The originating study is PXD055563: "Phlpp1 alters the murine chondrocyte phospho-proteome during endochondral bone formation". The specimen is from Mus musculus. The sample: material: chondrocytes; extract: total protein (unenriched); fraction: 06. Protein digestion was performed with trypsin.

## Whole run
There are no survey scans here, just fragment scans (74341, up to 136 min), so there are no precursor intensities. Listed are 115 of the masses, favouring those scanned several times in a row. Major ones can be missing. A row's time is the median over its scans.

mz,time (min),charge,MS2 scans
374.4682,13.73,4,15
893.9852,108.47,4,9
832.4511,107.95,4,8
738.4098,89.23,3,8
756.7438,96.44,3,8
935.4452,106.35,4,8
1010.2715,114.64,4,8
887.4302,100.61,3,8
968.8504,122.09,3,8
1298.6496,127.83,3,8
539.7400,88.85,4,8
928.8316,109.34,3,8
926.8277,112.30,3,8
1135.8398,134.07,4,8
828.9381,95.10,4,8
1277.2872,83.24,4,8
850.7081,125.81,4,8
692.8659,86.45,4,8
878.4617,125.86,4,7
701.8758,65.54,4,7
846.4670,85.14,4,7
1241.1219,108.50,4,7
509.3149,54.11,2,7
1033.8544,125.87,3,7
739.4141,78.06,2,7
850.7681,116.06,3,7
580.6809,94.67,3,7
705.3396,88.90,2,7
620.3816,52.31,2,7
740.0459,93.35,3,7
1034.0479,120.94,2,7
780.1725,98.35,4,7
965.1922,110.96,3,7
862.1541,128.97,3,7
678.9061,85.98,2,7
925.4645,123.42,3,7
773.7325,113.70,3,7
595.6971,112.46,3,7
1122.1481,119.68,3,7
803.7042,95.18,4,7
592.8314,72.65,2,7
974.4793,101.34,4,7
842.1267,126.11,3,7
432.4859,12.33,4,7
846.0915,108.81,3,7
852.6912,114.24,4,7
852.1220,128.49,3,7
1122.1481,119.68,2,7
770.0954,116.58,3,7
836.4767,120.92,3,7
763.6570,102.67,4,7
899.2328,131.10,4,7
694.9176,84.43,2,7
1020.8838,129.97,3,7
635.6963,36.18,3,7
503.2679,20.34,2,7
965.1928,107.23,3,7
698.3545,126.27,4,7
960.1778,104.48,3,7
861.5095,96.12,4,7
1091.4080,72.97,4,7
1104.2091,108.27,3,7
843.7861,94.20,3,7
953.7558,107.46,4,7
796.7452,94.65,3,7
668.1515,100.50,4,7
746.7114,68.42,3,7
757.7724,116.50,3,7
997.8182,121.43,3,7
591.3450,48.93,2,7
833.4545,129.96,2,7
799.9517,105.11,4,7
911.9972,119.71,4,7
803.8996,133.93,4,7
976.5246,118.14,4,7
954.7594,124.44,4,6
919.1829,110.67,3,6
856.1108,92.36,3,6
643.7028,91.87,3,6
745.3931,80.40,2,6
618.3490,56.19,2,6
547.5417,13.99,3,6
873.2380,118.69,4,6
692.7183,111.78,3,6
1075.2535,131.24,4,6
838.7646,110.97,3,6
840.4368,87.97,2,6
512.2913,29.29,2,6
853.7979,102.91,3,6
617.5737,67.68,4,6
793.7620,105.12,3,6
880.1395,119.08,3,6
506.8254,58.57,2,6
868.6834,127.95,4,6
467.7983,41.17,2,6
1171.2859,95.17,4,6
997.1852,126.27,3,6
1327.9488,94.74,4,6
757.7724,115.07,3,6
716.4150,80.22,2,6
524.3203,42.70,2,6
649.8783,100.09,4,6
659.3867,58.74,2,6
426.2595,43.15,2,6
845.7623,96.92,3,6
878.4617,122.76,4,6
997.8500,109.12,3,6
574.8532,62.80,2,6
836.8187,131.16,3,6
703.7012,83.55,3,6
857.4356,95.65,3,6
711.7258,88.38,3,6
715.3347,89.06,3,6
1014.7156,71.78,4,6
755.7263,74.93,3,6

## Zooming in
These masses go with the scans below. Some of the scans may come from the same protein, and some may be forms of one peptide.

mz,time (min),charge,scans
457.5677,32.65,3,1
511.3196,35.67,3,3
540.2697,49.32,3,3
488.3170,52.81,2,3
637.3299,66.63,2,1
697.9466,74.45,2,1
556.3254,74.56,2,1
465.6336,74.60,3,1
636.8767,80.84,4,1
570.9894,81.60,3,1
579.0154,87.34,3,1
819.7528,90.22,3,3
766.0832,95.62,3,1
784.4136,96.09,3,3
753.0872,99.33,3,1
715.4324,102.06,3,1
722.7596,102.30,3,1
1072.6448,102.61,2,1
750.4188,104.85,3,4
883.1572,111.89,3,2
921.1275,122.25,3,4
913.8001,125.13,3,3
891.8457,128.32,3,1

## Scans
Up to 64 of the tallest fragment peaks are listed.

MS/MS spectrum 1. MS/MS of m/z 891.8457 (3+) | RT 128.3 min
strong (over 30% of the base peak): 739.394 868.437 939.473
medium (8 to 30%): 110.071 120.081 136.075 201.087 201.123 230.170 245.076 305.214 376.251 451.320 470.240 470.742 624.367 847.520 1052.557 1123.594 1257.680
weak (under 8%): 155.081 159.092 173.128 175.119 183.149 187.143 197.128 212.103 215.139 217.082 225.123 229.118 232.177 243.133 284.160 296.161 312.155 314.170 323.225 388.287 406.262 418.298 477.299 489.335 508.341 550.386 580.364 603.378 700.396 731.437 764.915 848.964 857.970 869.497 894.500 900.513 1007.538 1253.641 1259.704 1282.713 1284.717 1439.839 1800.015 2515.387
Peptide matches:
1. [+304.2071]-IIEQC[+47.9847]LNK[+304.2071]MPPGEIK[+304.2071] (40%)
Protein: NADH dehydrogenase [ubiquinone] iron-sulfur protein 2, mitochondrial (Ndufs2, Q91WD5), if the peptide is right
Peak annotations:
- 451.32: y1
- 847.52: y5
- 1007.54: y12^2
- 418.30: b1
- 939.47: b5
- 1052.56: b6
- 305.21: whole tag

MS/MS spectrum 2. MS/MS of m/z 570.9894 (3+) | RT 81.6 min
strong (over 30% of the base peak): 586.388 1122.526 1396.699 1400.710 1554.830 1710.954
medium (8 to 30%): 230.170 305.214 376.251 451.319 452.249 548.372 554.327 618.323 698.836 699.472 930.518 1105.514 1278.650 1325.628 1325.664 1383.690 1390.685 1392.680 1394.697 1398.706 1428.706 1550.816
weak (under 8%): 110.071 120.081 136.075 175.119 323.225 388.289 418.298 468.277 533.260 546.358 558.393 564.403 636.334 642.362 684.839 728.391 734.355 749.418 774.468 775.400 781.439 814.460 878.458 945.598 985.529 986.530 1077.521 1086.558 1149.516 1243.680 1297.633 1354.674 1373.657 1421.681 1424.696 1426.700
Peptide matches: no confident match

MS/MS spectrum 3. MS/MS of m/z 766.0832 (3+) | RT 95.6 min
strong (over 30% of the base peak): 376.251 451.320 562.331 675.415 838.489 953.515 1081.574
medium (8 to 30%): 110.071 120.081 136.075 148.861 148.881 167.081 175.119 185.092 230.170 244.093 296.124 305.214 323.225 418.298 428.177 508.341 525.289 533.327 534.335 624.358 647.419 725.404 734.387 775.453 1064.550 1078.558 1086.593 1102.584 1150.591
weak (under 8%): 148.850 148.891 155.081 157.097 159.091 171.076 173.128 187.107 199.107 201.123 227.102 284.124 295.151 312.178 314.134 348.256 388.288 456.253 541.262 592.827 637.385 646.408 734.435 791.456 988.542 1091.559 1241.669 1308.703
Peptide matches:
1. [+304.2071]-AWIPSENIQDITVNVHR (99%)
Protein: Zinc finger MYND domain-containing protein 11 (Zmynd11, Q8R5C8)
Peak annotations:
- 175.12: y1
- 312.18: y2
- 525.29: y4
- 624.36: y5
- 725.40: y6
- 838.49: y7
- 953.52: y8
- 1081.57: y9
- 1308.70: y11
- 376.25: b1
- 562.33: b2
- 675.42: b3
- 988.54: b6
- 1102.58: b7
- 295.15: y2-17
- 1064.55: y9-17
- 348.26: a1
- 534.34: a2
- 647.42: a3
- 157.10: int PS-28
- 167.08: int PS-18
- 173.13: int TV-28
- 185.09: int PS
- 201.12: int TV
- 244.09: int EN
- 296.12: int PSE-18
- 314.13: int PSE
- 428.18: int PSEN
- 541.26: int PSENI
- 110.07: immonium H
- 159.09: immonium W
- 305.21: whole tag

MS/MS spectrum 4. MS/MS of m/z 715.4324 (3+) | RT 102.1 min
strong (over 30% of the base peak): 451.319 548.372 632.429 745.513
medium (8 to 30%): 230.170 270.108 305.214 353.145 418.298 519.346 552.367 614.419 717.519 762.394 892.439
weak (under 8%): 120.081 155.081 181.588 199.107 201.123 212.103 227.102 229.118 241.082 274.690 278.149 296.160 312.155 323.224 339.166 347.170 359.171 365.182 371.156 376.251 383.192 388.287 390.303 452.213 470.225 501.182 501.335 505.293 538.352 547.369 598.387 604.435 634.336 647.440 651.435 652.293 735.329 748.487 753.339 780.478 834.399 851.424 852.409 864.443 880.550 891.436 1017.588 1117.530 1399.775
Peptide matches:
1. [+304.2071]-LTLLPPTSPGDTVPK[+304.2071] (99%)
Protein: Mannosyl-oligosaccharide glucosidase (Mogs, Q80UM7)
Peak annotations:
- 451.32: y1
- 548.37: y2
- 274.69: y2^2
- 647.44: y3
- 748.49: y4
- 1017.59: y7
- 1399.78: y11
- 418.30: b1
- 519.35: b2
- 632.43: b3
- 745.51: b4
- 501.34: b2-18
- 614.42: b3-18
- 390.30: a1
- 604.44: a3
- 717.52: a4
- 155.08: int PG
- 199.11: int PT
- 201.12: int TV
- 270.11: int PGD
- 278.15: int PPT-18
- 296.16: int PPT
- 371.16: int PGDT
- 383.19: int PPTS
- 470.23: int PGDTV
- 305.21: whole tag
Apparently also in the isolation window: [+304.2071]-AEEQEPELTSTPNFVVEVTK[+304.2071] [z=4] - b2 505.29, y2 552.37, b3 634.34, y3 651.44, b4 762.39, y4 780.48, b5 891.44, b7 1117.53

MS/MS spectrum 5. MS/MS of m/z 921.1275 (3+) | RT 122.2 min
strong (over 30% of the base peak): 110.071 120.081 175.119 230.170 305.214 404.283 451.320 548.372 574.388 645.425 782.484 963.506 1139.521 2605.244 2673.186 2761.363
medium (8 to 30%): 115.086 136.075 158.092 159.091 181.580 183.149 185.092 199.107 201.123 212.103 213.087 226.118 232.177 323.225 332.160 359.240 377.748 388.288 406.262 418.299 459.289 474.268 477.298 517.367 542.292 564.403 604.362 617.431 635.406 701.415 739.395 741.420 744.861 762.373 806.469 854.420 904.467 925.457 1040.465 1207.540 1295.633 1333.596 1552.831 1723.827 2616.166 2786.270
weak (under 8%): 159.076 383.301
Peptide matches:
1. [+304.2071]-TAFDDAIAELDTLNEDSYK[+304.2071] + a sodium ion in place of a proton (+21.982 Da) (site open) (90%)
Protein: 14-3-3 protein gamma (Ywhag, P61982)
Peak annotations:
- 451.32: y1
- 701.42: y3
- 1295.63: y8
- 762.37: y10^2
- 1723.83: y12
- 406.26: b1
- 477.30: b2
- 739.40: b4
- 854.42: b5
- 925.46: b6
- 459.29: b2-18
- 2761.36: precursor
- 120.08: immonium F
- 136.08: immonium Y
- 305.21: whole tag

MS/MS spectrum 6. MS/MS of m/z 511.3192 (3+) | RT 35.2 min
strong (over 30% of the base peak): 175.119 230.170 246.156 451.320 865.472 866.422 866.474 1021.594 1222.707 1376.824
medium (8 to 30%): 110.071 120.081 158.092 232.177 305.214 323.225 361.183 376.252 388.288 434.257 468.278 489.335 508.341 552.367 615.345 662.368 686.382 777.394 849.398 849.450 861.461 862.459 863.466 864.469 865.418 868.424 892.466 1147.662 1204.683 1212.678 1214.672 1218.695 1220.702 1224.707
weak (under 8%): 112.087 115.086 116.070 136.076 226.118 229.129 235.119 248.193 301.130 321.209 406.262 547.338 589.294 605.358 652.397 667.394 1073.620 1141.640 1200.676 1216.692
Peptide matches: none found

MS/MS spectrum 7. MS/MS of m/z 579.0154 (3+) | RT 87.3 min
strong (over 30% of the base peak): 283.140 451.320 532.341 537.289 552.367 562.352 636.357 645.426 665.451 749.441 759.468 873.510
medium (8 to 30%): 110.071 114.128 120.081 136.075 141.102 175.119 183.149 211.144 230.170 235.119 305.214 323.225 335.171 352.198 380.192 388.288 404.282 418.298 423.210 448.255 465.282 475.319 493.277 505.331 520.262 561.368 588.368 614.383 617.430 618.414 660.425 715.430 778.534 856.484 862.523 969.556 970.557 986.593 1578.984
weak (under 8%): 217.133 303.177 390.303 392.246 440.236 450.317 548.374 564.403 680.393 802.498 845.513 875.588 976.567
Peptide matches:
1. [+304.2071]-LGGINNILVPHQR (99%)
Protein: Protein argonaute-3 (Ago3, Q8CJF9) (or a close relative)
Peak annotations:
- 175.12: y1
- 303.18: y2
- 440.24: y3
- 537.29: y4
- 636.36: y5
- 749.44: y6
- 862.52: y7
- 976.57: y8
- 418.30: b1
- 475.32: b2
- 532.34: b3
- 645.43: b4
- 759.47: b5
- 873.51: b6
- 986.59: b7
- 423.21: y3-17
- 520.26: y4-17
- 856.48: b6-17
- 390.30: a1
- 617.43: a4
- 845.51: a6
- 235.12: int PH
- 110.07: immonium H
- 305.21: whole tag

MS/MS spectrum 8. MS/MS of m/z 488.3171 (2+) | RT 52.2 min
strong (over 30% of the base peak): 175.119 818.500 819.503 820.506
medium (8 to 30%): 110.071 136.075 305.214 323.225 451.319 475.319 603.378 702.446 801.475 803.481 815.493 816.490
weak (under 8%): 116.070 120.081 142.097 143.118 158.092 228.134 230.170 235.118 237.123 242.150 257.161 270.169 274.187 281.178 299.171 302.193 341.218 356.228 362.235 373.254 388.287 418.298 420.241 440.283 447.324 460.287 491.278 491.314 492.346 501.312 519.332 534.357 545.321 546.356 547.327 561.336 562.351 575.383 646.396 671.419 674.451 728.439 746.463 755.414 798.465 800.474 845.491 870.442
Peptide matches:
1. [+304.2071]-GLAGVVR (99%)
Protein: NUR77-1 (Nur77, A0A1Q1MKI1)
Peak annotations:
- 175.12: y1
- 274.19: y2
- 373.25: y3
- 501.31: y5
- 362.24: b1
- 475.32: b2
- 546.36: b3
- 603.38: b4
- 702.45: b5
- 158.09: y1-17
- 257.16: y2-17
- 356.23: y3-17
- 447.32: a2
- 575.38: a4
- 674.45: a5
- 228.13: int AGV
- 242.15: int LAG
- 341.22: int LAGV
- 305.21: whole tag

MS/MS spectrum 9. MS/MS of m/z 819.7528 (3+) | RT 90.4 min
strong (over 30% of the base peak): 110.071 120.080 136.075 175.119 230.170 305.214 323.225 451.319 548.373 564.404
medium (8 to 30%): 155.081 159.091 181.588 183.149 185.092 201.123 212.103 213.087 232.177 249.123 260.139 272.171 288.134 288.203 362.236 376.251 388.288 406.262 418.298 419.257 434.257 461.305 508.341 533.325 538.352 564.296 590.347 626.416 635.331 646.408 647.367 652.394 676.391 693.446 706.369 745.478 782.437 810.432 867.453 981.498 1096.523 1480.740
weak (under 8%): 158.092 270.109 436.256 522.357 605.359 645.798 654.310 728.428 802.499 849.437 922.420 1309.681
Peptide matches:
1. [+304.2071]-GVEGYGNDQTYFEEIK[+304.2071] (99%)
Protein: Transcription elongation factor SPT6 (Supt6h, Q62383)
Peak annotations:
- 451.32: y1
- 564.40: y2
- 693.45: y3
- 362.24: b1
- 461.31: b2
- 590.35: b3
- 647.37: b4
- 810.43: b5
- 867.45: b6
- 981.50: b7
- 1096.52: b8
- 849.44: b6-18
- 782.44: a5
- 120.08: immonium F
- 136.08: immonium Y
- 305.21: whole tag

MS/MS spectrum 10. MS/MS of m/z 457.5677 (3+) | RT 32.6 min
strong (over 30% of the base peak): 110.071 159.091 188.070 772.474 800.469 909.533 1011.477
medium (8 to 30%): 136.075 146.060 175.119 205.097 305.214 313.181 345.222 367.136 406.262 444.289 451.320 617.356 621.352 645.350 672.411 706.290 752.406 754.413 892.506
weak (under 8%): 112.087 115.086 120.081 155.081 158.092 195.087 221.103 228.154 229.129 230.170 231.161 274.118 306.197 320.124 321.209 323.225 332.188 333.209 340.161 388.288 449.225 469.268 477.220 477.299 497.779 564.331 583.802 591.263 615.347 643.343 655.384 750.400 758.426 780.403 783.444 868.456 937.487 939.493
Peptide matches:
1. [+304.2071]-RPGGQHGGDW (99%)
Protein: Mannosyl-oligosaccharide glucosidase (Mogs, Q80UM7)
Peak annotations:
- 205.10: y1
- 320.12: y2
- 231.16: b1^2
- 672.41: b4
- 800.47: b5
- 469.27: b6^2
- 497.78: b7^2
- 583.80: b9^2
- 655.38: b4-17
- 783.44: b5-17
- 772.47: a5
- 340.16: int PGGQ
- 367.14: int HGGD
- 477.22: int PGGQH
- 110.07: immonium H
- 112.09: immonium R-17
- 159.09: immonium W
- 305.21: whole tag

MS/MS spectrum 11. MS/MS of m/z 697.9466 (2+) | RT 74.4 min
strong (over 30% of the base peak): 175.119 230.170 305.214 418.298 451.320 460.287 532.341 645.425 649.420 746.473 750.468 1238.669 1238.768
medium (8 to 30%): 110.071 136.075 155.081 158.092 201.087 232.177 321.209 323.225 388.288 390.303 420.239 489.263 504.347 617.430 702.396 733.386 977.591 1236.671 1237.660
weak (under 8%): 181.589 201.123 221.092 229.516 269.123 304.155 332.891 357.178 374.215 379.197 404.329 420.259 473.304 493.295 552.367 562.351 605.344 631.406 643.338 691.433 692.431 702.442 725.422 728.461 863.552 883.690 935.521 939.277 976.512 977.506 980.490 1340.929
Peptide matches:
1. [+304.2071]-LNITPTK[+304.2071] (99%)
Protein: Transcription elongation factor SPT6 (Supt6h, Q62383)
Peak annotations:
- 451.32: y1
- 552.37: y2
- 649.42: y3
- 750.47: y4
- 863.55: y5
- 977.59: y6
- 418.30: b1
- 532.34: b2
- 645.43: b3
- 746.47: b4
- 631.41: y3-18
- 728.46: b4-18
- 390.30: a1
- 504.35: a2
- 617.43: a3
- 305.21: whole tag

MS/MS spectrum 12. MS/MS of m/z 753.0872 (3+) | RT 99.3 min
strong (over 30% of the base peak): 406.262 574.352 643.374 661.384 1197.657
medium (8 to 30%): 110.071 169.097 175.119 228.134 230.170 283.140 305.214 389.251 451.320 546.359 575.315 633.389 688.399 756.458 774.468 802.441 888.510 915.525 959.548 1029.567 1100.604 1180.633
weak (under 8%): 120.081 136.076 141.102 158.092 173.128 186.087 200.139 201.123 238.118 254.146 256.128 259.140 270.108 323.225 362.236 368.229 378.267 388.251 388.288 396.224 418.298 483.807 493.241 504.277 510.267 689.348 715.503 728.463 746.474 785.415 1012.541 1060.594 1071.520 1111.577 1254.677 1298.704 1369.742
Peptide matches:
1. [+304.2071]-TPASINATPANINLADLTR (99%)
Protein: Transcription elongation factor SPT6 (Supt6h, Q62383)
Peak annotations:
- 175.12: y1
- 389.25: y3
- 504.28: y4
- 575.32: y5
- 688.40: y6
- 802.44: y7
- 915.53: y8
- 1029.57: y9
- 1100.60: y10
- 1197.66: y11
- 1298.70: y12
- 1369.74: y13
- 406.26: b1
- 574.35: b3
- 661.38: b4
- 774.47: b5
- 888.51: b6
- 959.55: b7
- 1060.59: b8
- 158.09: y1-17
- 259.14: y2-17
- 785.42: y7-17
- 1012.54: y9-17
- 1180.63: y11-17
- 643.37: b4-18
- 756.46: b5-18
- 378.27: a1
- 546.36: a3
- 633.39: a4
- 746.47: a5
- 141.10: int PA-28
- 169.10: int PA
- 173.13: int SI-28
- 186.09: int NA
- 200.14: int IN-28
- 201.12: int SI
- 228.13: int IN
- 238.12: int PAS-18
- 256.13: int PAS
- 283.14: int PAN
- 396.22: int PANI
- 510.27: int PANIN
- 305.21: whole tag

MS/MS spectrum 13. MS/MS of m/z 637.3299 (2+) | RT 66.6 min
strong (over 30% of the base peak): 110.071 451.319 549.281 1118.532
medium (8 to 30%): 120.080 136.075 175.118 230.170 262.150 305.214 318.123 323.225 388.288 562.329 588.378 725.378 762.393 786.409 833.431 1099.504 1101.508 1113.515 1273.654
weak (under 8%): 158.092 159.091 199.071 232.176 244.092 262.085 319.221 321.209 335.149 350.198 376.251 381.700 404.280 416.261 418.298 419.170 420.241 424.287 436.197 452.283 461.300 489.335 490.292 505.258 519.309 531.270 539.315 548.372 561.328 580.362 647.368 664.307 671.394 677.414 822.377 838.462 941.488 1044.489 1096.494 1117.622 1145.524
Peptide matches:
1. [+304.2071]-FSADLTC[+57.0215]R (99%)
Protein: Transcription elongation factor SPT6 (Supt6h, Q62383)
Peak annotations:
- 175.12: y1
- 335.15: y2
- 436.20: y3
- 549.28: y4
- 664.31: y5
- 822.38: y7
- 452.28: b1
- 539.32: b2
- 725.38: b4
- 838.46: b5
- 158.09: y1-17
- 318.12: y2-17
- 419.17: y3-17
- 531.27: y4-18
- 424.29: a1
- 1273.65: precursor
- 120.08: immonium F
- 305.21: whole tag
Apparently also in the isolation window: [+304.2071]-DVQDAIAQSPEK[+304.2071] [z=3] - y1 451.32, b2 519.31, y2 580.36, b3 647.37, y3 677.41, b4 762.39, b5 833.43

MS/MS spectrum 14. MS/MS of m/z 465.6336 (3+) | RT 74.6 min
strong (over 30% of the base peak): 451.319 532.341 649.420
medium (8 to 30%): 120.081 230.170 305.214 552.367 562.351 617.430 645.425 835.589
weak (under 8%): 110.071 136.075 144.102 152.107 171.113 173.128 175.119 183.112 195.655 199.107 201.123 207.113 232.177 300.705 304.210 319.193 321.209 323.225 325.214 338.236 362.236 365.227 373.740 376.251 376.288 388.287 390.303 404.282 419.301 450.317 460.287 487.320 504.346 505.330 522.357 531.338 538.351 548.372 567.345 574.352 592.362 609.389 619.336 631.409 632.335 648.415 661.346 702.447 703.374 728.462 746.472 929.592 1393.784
The same neutral mass as scan 11, in a different charge state and at about the same time. Recurring here: scan 11's b2, b3, b4, y1, y2 and y3.
Peptide matches:
1. [+304.2071]-LNITPTK[+304.2071] (95%)
Protein: Transcription elongation factor SPT6 (Supt6h, Q62383)
Peak annotations:
- 451.32: y1
- 552.37: y2
- 649.42: y3
- 325.21: y3^2
- 532.34: b2
- 645.43: b3
- 746.47: b4
- 631.41: y3-18
- 728.46: b4-18
- 390.30: a1
- 504.35: a2
- 617.43: a3
- 171.11: int TP-28
- 199.11: int TP
- 305.21: whole tag

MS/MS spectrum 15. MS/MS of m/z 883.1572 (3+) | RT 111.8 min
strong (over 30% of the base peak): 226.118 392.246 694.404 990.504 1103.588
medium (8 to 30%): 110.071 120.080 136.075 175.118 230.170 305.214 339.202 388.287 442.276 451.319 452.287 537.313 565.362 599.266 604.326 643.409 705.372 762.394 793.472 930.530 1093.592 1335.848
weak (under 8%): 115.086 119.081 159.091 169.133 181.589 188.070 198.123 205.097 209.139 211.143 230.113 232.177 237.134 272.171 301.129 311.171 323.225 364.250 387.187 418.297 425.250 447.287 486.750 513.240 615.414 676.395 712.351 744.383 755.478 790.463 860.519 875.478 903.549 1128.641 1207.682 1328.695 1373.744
Peptide matches:
1. [+304.2071]-SPDTGLDLPQLLYHVENK[+304.2071] (99%)
Protein: Inositol polyphosphate 1-phosphatase (Inpp1, P49442)
Peak annotations:
- 451.32: y1
- 565.36: y2
- 694.40: y3
- 793.47: y4
- 930.53: y5
- 1093.59: y6
- 392.25: b1
- 604.33: b3
- 705.37: b4
- 762.39: b5
- 875.48: b6
- 990.50: b7
- 1103.59: b8
- 1328.70: b10
- 676.40: y3-18
- 744.38: b5-18
- 364.25: a1
- 198.12: int PQ-28
- 209.14: int HV-28
- 211.14: int LP
- 226.12: int PQ
- 237.13: int HV
- 301.13: int YH
- 339.20: int LPQ
- 387.19: int DTGL
- 452.29: int LPQL
- 599.27: int PDTGLD
- 110.07: immonium H
- 136.08: immonium Y
- 305.21: whole tag

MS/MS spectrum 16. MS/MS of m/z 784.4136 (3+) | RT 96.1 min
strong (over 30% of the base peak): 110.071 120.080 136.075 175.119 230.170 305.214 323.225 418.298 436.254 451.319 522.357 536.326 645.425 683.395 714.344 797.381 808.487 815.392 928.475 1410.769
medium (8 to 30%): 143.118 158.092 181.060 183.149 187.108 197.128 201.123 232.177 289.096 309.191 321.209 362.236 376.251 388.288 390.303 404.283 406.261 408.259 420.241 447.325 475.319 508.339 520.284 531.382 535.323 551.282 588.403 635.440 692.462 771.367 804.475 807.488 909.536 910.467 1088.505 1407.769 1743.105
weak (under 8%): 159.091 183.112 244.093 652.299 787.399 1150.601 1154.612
Peptide matches:
1. [+304.2071]-DMYTIC[+57.0215]QSAGLDGLAK[+304.2071] (99%)
Protein: Transcription elongation factor SPT6 (Supt6h, Q62383)
Peak annotations:
- 451.32: y1
- 522.36: y2
- 635.44: y3
- 692.46: y4
- 807.49: y5
- 420.24: b1
- 551.28: b2
- 714.34: b3
- 815.39: b4
- 928.48: b5
- 1088.51: b6
- 797.38: b4-18
- 910.47: b5-18
- 787.40: a4
- 136.08: immonium Y
- 305.21: whole tag

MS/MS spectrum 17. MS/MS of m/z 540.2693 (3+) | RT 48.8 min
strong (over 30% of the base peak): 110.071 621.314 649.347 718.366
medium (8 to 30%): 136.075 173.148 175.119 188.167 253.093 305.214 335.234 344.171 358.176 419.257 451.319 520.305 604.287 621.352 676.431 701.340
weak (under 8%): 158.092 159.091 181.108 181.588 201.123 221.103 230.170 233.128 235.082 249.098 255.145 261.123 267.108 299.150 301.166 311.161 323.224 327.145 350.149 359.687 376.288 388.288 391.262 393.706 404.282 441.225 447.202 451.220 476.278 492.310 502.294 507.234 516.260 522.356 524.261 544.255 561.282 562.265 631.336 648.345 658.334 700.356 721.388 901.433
Peptide matches:
1. [+304.2071]-NTEHDPPYWR (99%)
Protein: Mannosyl-oligosaccharide glucosidase (Mogs, Q80UM7)
Peak annotations:
- 175.12: y1
- 524.26: y3
- 621.31: y4
- 311.16: y4^2
- 718.37: y5
- 359.69: y5^2
- 419.26: b1
- 520.31: b2
- 649.35: b3
- 393.71: b4^2
- 901.43: b5
- 451.22: b5^2
- 158.09: y1-17
- 344.17: y2-17
- 507.23: y3-17
- 604.29: y4-17
- 701.34: y5-17
- 502.29: b2-18
- 631.34: b3-18
- 391.26: a1
- 492.31: a2
- 621.35: a3
- 233.13: int PY-28
- 249.10: int EH-18
- 253.09: int HD
- 261.12: int PY
- 267.11: int EH
- 350.15: int YW
- 358.18: int PPY
- 447.20: int PYW
- 544.26: int PPYW
- 110.07: immonium H
- 136.08: immonium Y
- 159.09: immonium W
- 305.21: whole tag

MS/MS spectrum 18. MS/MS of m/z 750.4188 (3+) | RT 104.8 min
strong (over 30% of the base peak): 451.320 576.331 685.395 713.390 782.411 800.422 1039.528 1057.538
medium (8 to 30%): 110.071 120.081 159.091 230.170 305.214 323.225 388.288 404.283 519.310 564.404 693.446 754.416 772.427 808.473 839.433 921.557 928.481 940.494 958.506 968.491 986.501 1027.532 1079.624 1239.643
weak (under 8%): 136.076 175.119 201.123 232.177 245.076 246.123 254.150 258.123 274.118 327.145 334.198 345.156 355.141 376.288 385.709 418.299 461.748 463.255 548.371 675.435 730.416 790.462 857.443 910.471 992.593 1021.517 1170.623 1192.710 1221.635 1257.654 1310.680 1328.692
Peptide matches:
1. [+304.2071]-VDGHSWALSAIDELK[+304.2071] (99%)
Protein: Nuclear pore complex protein Nup155 (Nup155, Q99P88)
Peak annotations:
- 451.32: y1
- 564.40: y2
- 693.45: y3
- 808.47: y4
- 921.56: y5
- 992.59: y6
- 1079.62: y7
- 1192.71: y8
- 404.28: b1
- 519.31: b2
- 576.33: b3
- 713.39: b4
- 800.42: b5
- 986.50: b6
- 1057.54: b7
- 1170.62: b8
- 1257.65: b9
- 1328.69: b10
- 675.44: y3-18
- 790.46: y4-18
- 782.41: b5-18
- 968.49: b6-18
- 1039.53: b7-18
- 1239.64: b9-18
- 1310.68: b10-18
- 376.29: a1
- 685.40: a4
- 772.43: a5
- 958.51: a6
- 201.12: int LS
- 245.08: int DE
- 246.12: int SW-28
- 258.12: int WA
- 274.12: int SW
- 327.15: int SWA-18
- 345.16: int SWA
- 110.07: immonium H
- 159.09: immonium W
- 305.21: whole tag

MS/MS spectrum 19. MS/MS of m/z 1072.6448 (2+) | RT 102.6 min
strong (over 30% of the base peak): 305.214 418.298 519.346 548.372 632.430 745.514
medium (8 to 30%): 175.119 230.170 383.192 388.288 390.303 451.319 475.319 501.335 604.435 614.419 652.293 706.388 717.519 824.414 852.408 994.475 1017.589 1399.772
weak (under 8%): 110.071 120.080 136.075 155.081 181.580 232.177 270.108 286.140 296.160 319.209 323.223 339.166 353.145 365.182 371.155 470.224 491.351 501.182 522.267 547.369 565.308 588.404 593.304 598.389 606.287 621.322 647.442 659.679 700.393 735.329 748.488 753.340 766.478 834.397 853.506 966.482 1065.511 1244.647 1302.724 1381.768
Same neutral mass as scan 4, at another charge. The peaks in common include scan 4's b3, b4, y1, y2, y3, y4, y7 and y11.
Peptide matches:
1. [+304.2071]-LTLLPPTSPGDTVPK[+304.2071] (99%)
Protein: Mannosyl-oligosaccharide glucosidase (Mogs, Q80UM7)
Peak annotations:
- 451.32: y1
- 548.37: y2
- 647.44: y3
- 748.49: y4
- 1017.59: y7
- 1302.72: y10
- 1399.77: y11
- 700.39: y11^2
- 418.30: b1
- 519.35: b2
- 632.43: b3
- 745.51: b4
- 1381.77: y11-18
- 501.34: b2-18
- 614.42: b3-18
- 390.30: a1
- 491.35: a2
- 604.44: a3
- 717.52: a4
- 155.08: int PG
- 270.11: int PGD
- 286.14: int PTS
- 296.16: int PPT
- 371.16: int PGDT
- 383.19: int PPTS
- 470.22: int PGDTV
- 305.21: whole tag

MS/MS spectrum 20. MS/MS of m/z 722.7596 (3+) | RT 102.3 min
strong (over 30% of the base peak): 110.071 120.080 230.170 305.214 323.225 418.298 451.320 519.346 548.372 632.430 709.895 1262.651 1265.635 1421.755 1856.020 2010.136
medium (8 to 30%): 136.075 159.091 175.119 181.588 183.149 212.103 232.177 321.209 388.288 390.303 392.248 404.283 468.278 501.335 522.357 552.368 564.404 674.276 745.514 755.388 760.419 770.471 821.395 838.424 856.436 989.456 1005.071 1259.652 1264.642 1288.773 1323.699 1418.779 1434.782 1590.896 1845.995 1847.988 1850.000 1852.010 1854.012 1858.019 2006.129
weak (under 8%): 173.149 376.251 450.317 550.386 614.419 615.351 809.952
Relative to scan 4, this peptide measures about 21.98 Da heavier. Recurring here: that scan's b1, b2, b3, b4, y1 and y2. Moved by the same mass: scan 4's y11 to 1421.76.
Peptide matches:
1. [+304.2071]-LTLLPPTSPGDTVPK[+304.2071] plus a sodium ion in place of a proton (+21.982 Da), site not determined (90%)
Protein: Mannosyl-oligosaccharide glucosidase (Mogs, Q80UM7)
Peak annotations:
- 451.32: y1
- 548.37: y2
- 1421.76: y11
- 418.30: b1
- 519.35: b2
- 632.43: b3
- 745.51: b4
- 1418.78: b11
- 501.34: b2-18
- 614.42: b3-18
- 390.30: a1
- 305.21: whole tag

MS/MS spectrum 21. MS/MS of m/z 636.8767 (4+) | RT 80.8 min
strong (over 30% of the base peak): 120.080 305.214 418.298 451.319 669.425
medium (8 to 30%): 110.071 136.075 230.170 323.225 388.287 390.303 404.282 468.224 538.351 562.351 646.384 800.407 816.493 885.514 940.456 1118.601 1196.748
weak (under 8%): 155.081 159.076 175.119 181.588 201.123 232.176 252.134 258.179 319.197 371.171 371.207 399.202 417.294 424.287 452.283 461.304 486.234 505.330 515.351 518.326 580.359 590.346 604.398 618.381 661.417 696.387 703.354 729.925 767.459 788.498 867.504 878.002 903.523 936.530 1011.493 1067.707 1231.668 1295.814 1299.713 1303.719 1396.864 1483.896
Peptide matches:
1. [+304.2071]-LPPGFSASSTVEK[+304.2071]PSK[+304.2071] (99%)
Protein: Nuclear pore complex protein Nup155 (Nup155, Q99P88)
Peak annotations:
- 451.32: y1
- 538.35: y2
- 1067.71: y4
- 1196.75: y5
- 1295.81: y6
- 1396.86: y7
- 1483.90: y8
- 418.30: b1
- 515.35: b2
- 669.43: b4
- 816.49: b5
- 903.52: b6
- 618.38: y3-17
- 885.51: b6-18
- 1231.67: b10-18
- 390.30: a1
- 788.50: a5
- 155.08: int PG
- 159.08: int SA
- 201.12: int TV
- 252.13: int PPG
- 399.20: int PPGF
- 486.23: int PPGFS
- 562.35: int EK[+304.2071]
- 661.42: int VEK[+304.2071]
- 120.08: immonium F
- 305.21: whole tag

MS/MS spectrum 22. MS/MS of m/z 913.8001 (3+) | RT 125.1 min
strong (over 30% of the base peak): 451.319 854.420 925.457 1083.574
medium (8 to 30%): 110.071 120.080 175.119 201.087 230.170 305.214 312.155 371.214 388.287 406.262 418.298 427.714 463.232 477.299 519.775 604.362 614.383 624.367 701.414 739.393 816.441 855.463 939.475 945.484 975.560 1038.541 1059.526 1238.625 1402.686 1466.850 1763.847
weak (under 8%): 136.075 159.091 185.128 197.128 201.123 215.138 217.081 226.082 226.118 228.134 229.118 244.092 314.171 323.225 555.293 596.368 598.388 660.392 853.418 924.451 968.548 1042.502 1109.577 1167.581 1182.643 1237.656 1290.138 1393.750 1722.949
Relative to scan 5, this peptide measures about 21.98 Da lighter. Recurring here: scan 5's b1, b2, b4, b5, b6, y1 and y3.
Peptide matches:
1. [+304.2071]-TAFDDAIAELDTLNEDSYK[+304.2071] (99%)
Protein: 14-3-3 protein gamma (Ywhag, P61982)
Peak annotations:
- 451.32: y1
- 614.38: y2
- 701.41: y3
- 816.44: y4
- 945.48: y5
- 1059.53: y6
- 406.26: b1
- 477.30: b2
- 624.37: b3
- 739.39: b4
- 854.42: b5
- 925.46: b6
- 1038.54: b7
- 1109.58: b8
- 1238.63: b9
- 1042.50: y6-17
- 596.37: a3
- 185.13: int AI
- 197.13: int TL-18
- 201.09: int AE
- 201.12: int LD-28
- 215.14: int TL
- 217.08: int DT
- 226.08: int NE-18
- 228.13: int LN
- 229.12: int LD
- 244.09: int NE
- 314.17: int IAE
- 120.08: immonium F
- 136.08: immonium Y
- 305.21: whole tag

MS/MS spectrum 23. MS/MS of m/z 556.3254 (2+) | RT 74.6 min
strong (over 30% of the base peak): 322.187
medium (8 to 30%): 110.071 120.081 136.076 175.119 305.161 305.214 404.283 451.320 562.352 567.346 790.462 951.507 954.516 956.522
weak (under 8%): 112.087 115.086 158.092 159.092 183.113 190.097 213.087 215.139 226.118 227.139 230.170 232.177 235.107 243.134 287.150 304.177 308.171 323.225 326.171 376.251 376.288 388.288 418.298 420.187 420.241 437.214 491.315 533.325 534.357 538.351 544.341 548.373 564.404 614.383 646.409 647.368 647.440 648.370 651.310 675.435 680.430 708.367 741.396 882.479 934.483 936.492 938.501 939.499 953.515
Peptide matches:
1. [+304.2071]-VSAIDFR (99%)
Protein: Electrogenic aspartate/glutamate antiporter SLC25A13, mitochondrial (Slc25a13, Q9QXX4)
Peak annotations:
- 175.12: y1
- 322.19: y2
- 437.21: y3
- 708.37: y6
- 404.28: b1
- 491.32: b2
- 562.35: b3
- 675.44: b4
- 790.46: b5
- 158.09: y1-17
- 304.18: y2-18
- 305.16: y2-17
- 420.19: y3-17
- 544.34: b3-18
- 376.29: a1
- 534.36: a3
- 647.44: a4
- 112.09: immonium R-17
- 120.08: immonium F
- 305.21: whole tag

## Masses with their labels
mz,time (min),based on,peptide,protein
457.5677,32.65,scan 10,[+304.2071]-RPGGQHGGDW,Mogs
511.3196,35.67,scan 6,unlabelled,-
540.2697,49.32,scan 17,[+304.2071]-NTEHDPPYWR,Mogs
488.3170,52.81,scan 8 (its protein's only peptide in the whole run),[+304.2071]-GLAGVVR,Nur77 (rests on one peptide)
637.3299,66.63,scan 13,[+304.2071]-FSADLTC[+57.0215]R,Supt6h
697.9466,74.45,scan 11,[+304.2071]-LNITPTK[+304.2071],Supt6h
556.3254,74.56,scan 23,[+304.2071]-VSAIDFR,Slc25a13
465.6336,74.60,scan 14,[+304.2071]-LNITPTK[+304.2071],Supt6h
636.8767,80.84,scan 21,[+304.2071]-LPPGFSASSTVEK[+304.2071]PSK[+304.2071],Nup155
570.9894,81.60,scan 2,unlabelled,-
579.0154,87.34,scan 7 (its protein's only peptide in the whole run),[+304.2071]-LGGINNILVPHQR,Ago3 (or a close relative) (rests on one peptide)
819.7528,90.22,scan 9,[+304.2071]-GVEGYGNDQTYFEEIK[+304.2071],Supt6h
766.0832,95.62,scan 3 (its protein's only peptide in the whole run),[+304.2071]-AWIPSENIQDITVNVHR,Zmynd11 (rests on one peptide)
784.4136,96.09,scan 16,[+304.2071]-DMYTIC[+57.0215]QSAGLDGLAK[+304.2071],Supt6h
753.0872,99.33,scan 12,[+304.2071]-TPASINATPANINLADLTR,Supt6h
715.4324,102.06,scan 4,[+304.2071]-LTLLPPTSPGDTVPK[+304.2071],Mogs
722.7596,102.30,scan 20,"[+304.2071]-LTLLPPTSPGDTVPK[+304.2071] and a sodium ion in place of a proton (+21.982 Da), position not fixed by the fragments",Mogs
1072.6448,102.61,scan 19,[+304.2071]-LTLLPPTSPGDTVPK[+304.2071],Mogs
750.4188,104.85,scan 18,[+304.2071]-VDGHSWALSAIDELK[+304.2071],Nup155
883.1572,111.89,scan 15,[+304.2071]-SPDTGLDLPQLLYHVENK[+304.2071],Inpp1
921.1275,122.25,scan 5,[+304.2071]-TAFDDAIAELDTLNEDSYK[+304.2071] with a sodium ion in place of a proton (+21.982 Da) (unlocalised),Ywhag
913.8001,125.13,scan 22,[+304.2071]-TAFDDAIAELDTLNEDSYK[+304.2071],Ywhag
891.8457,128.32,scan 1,[+304.2071]-IIEQC[+47.9847]LNK[+304.2071]MPPGEIK[+304.2071] (only a guess),"Ndufs2, if the peptide is right"

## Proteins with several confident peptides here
- Scans 4, 10, 17, 19 and 20: 3 peptides of Mannosyl-oligosaccharide glucosidase (Mogs, Q80UM7). These scans cover residues 174-183, 241-255 and 739-748 of its 834 residues.
- Scans 9, 11, 12, 13, 14 and 16: 5 peptides of Transcription elongation factor SPT6 (Supt6h, Q62383). These scans cover residues 522-537, 616-622, 675-690, 1275-1282 and 1532-1550 of its 1726 residues.
- Scans 18 and 21: 2 peptides of Nuclear pore complex protein Nup155 (Nup155, Q99P88). These scans cover residues 392-407 and 454-468 of its 1391 residues.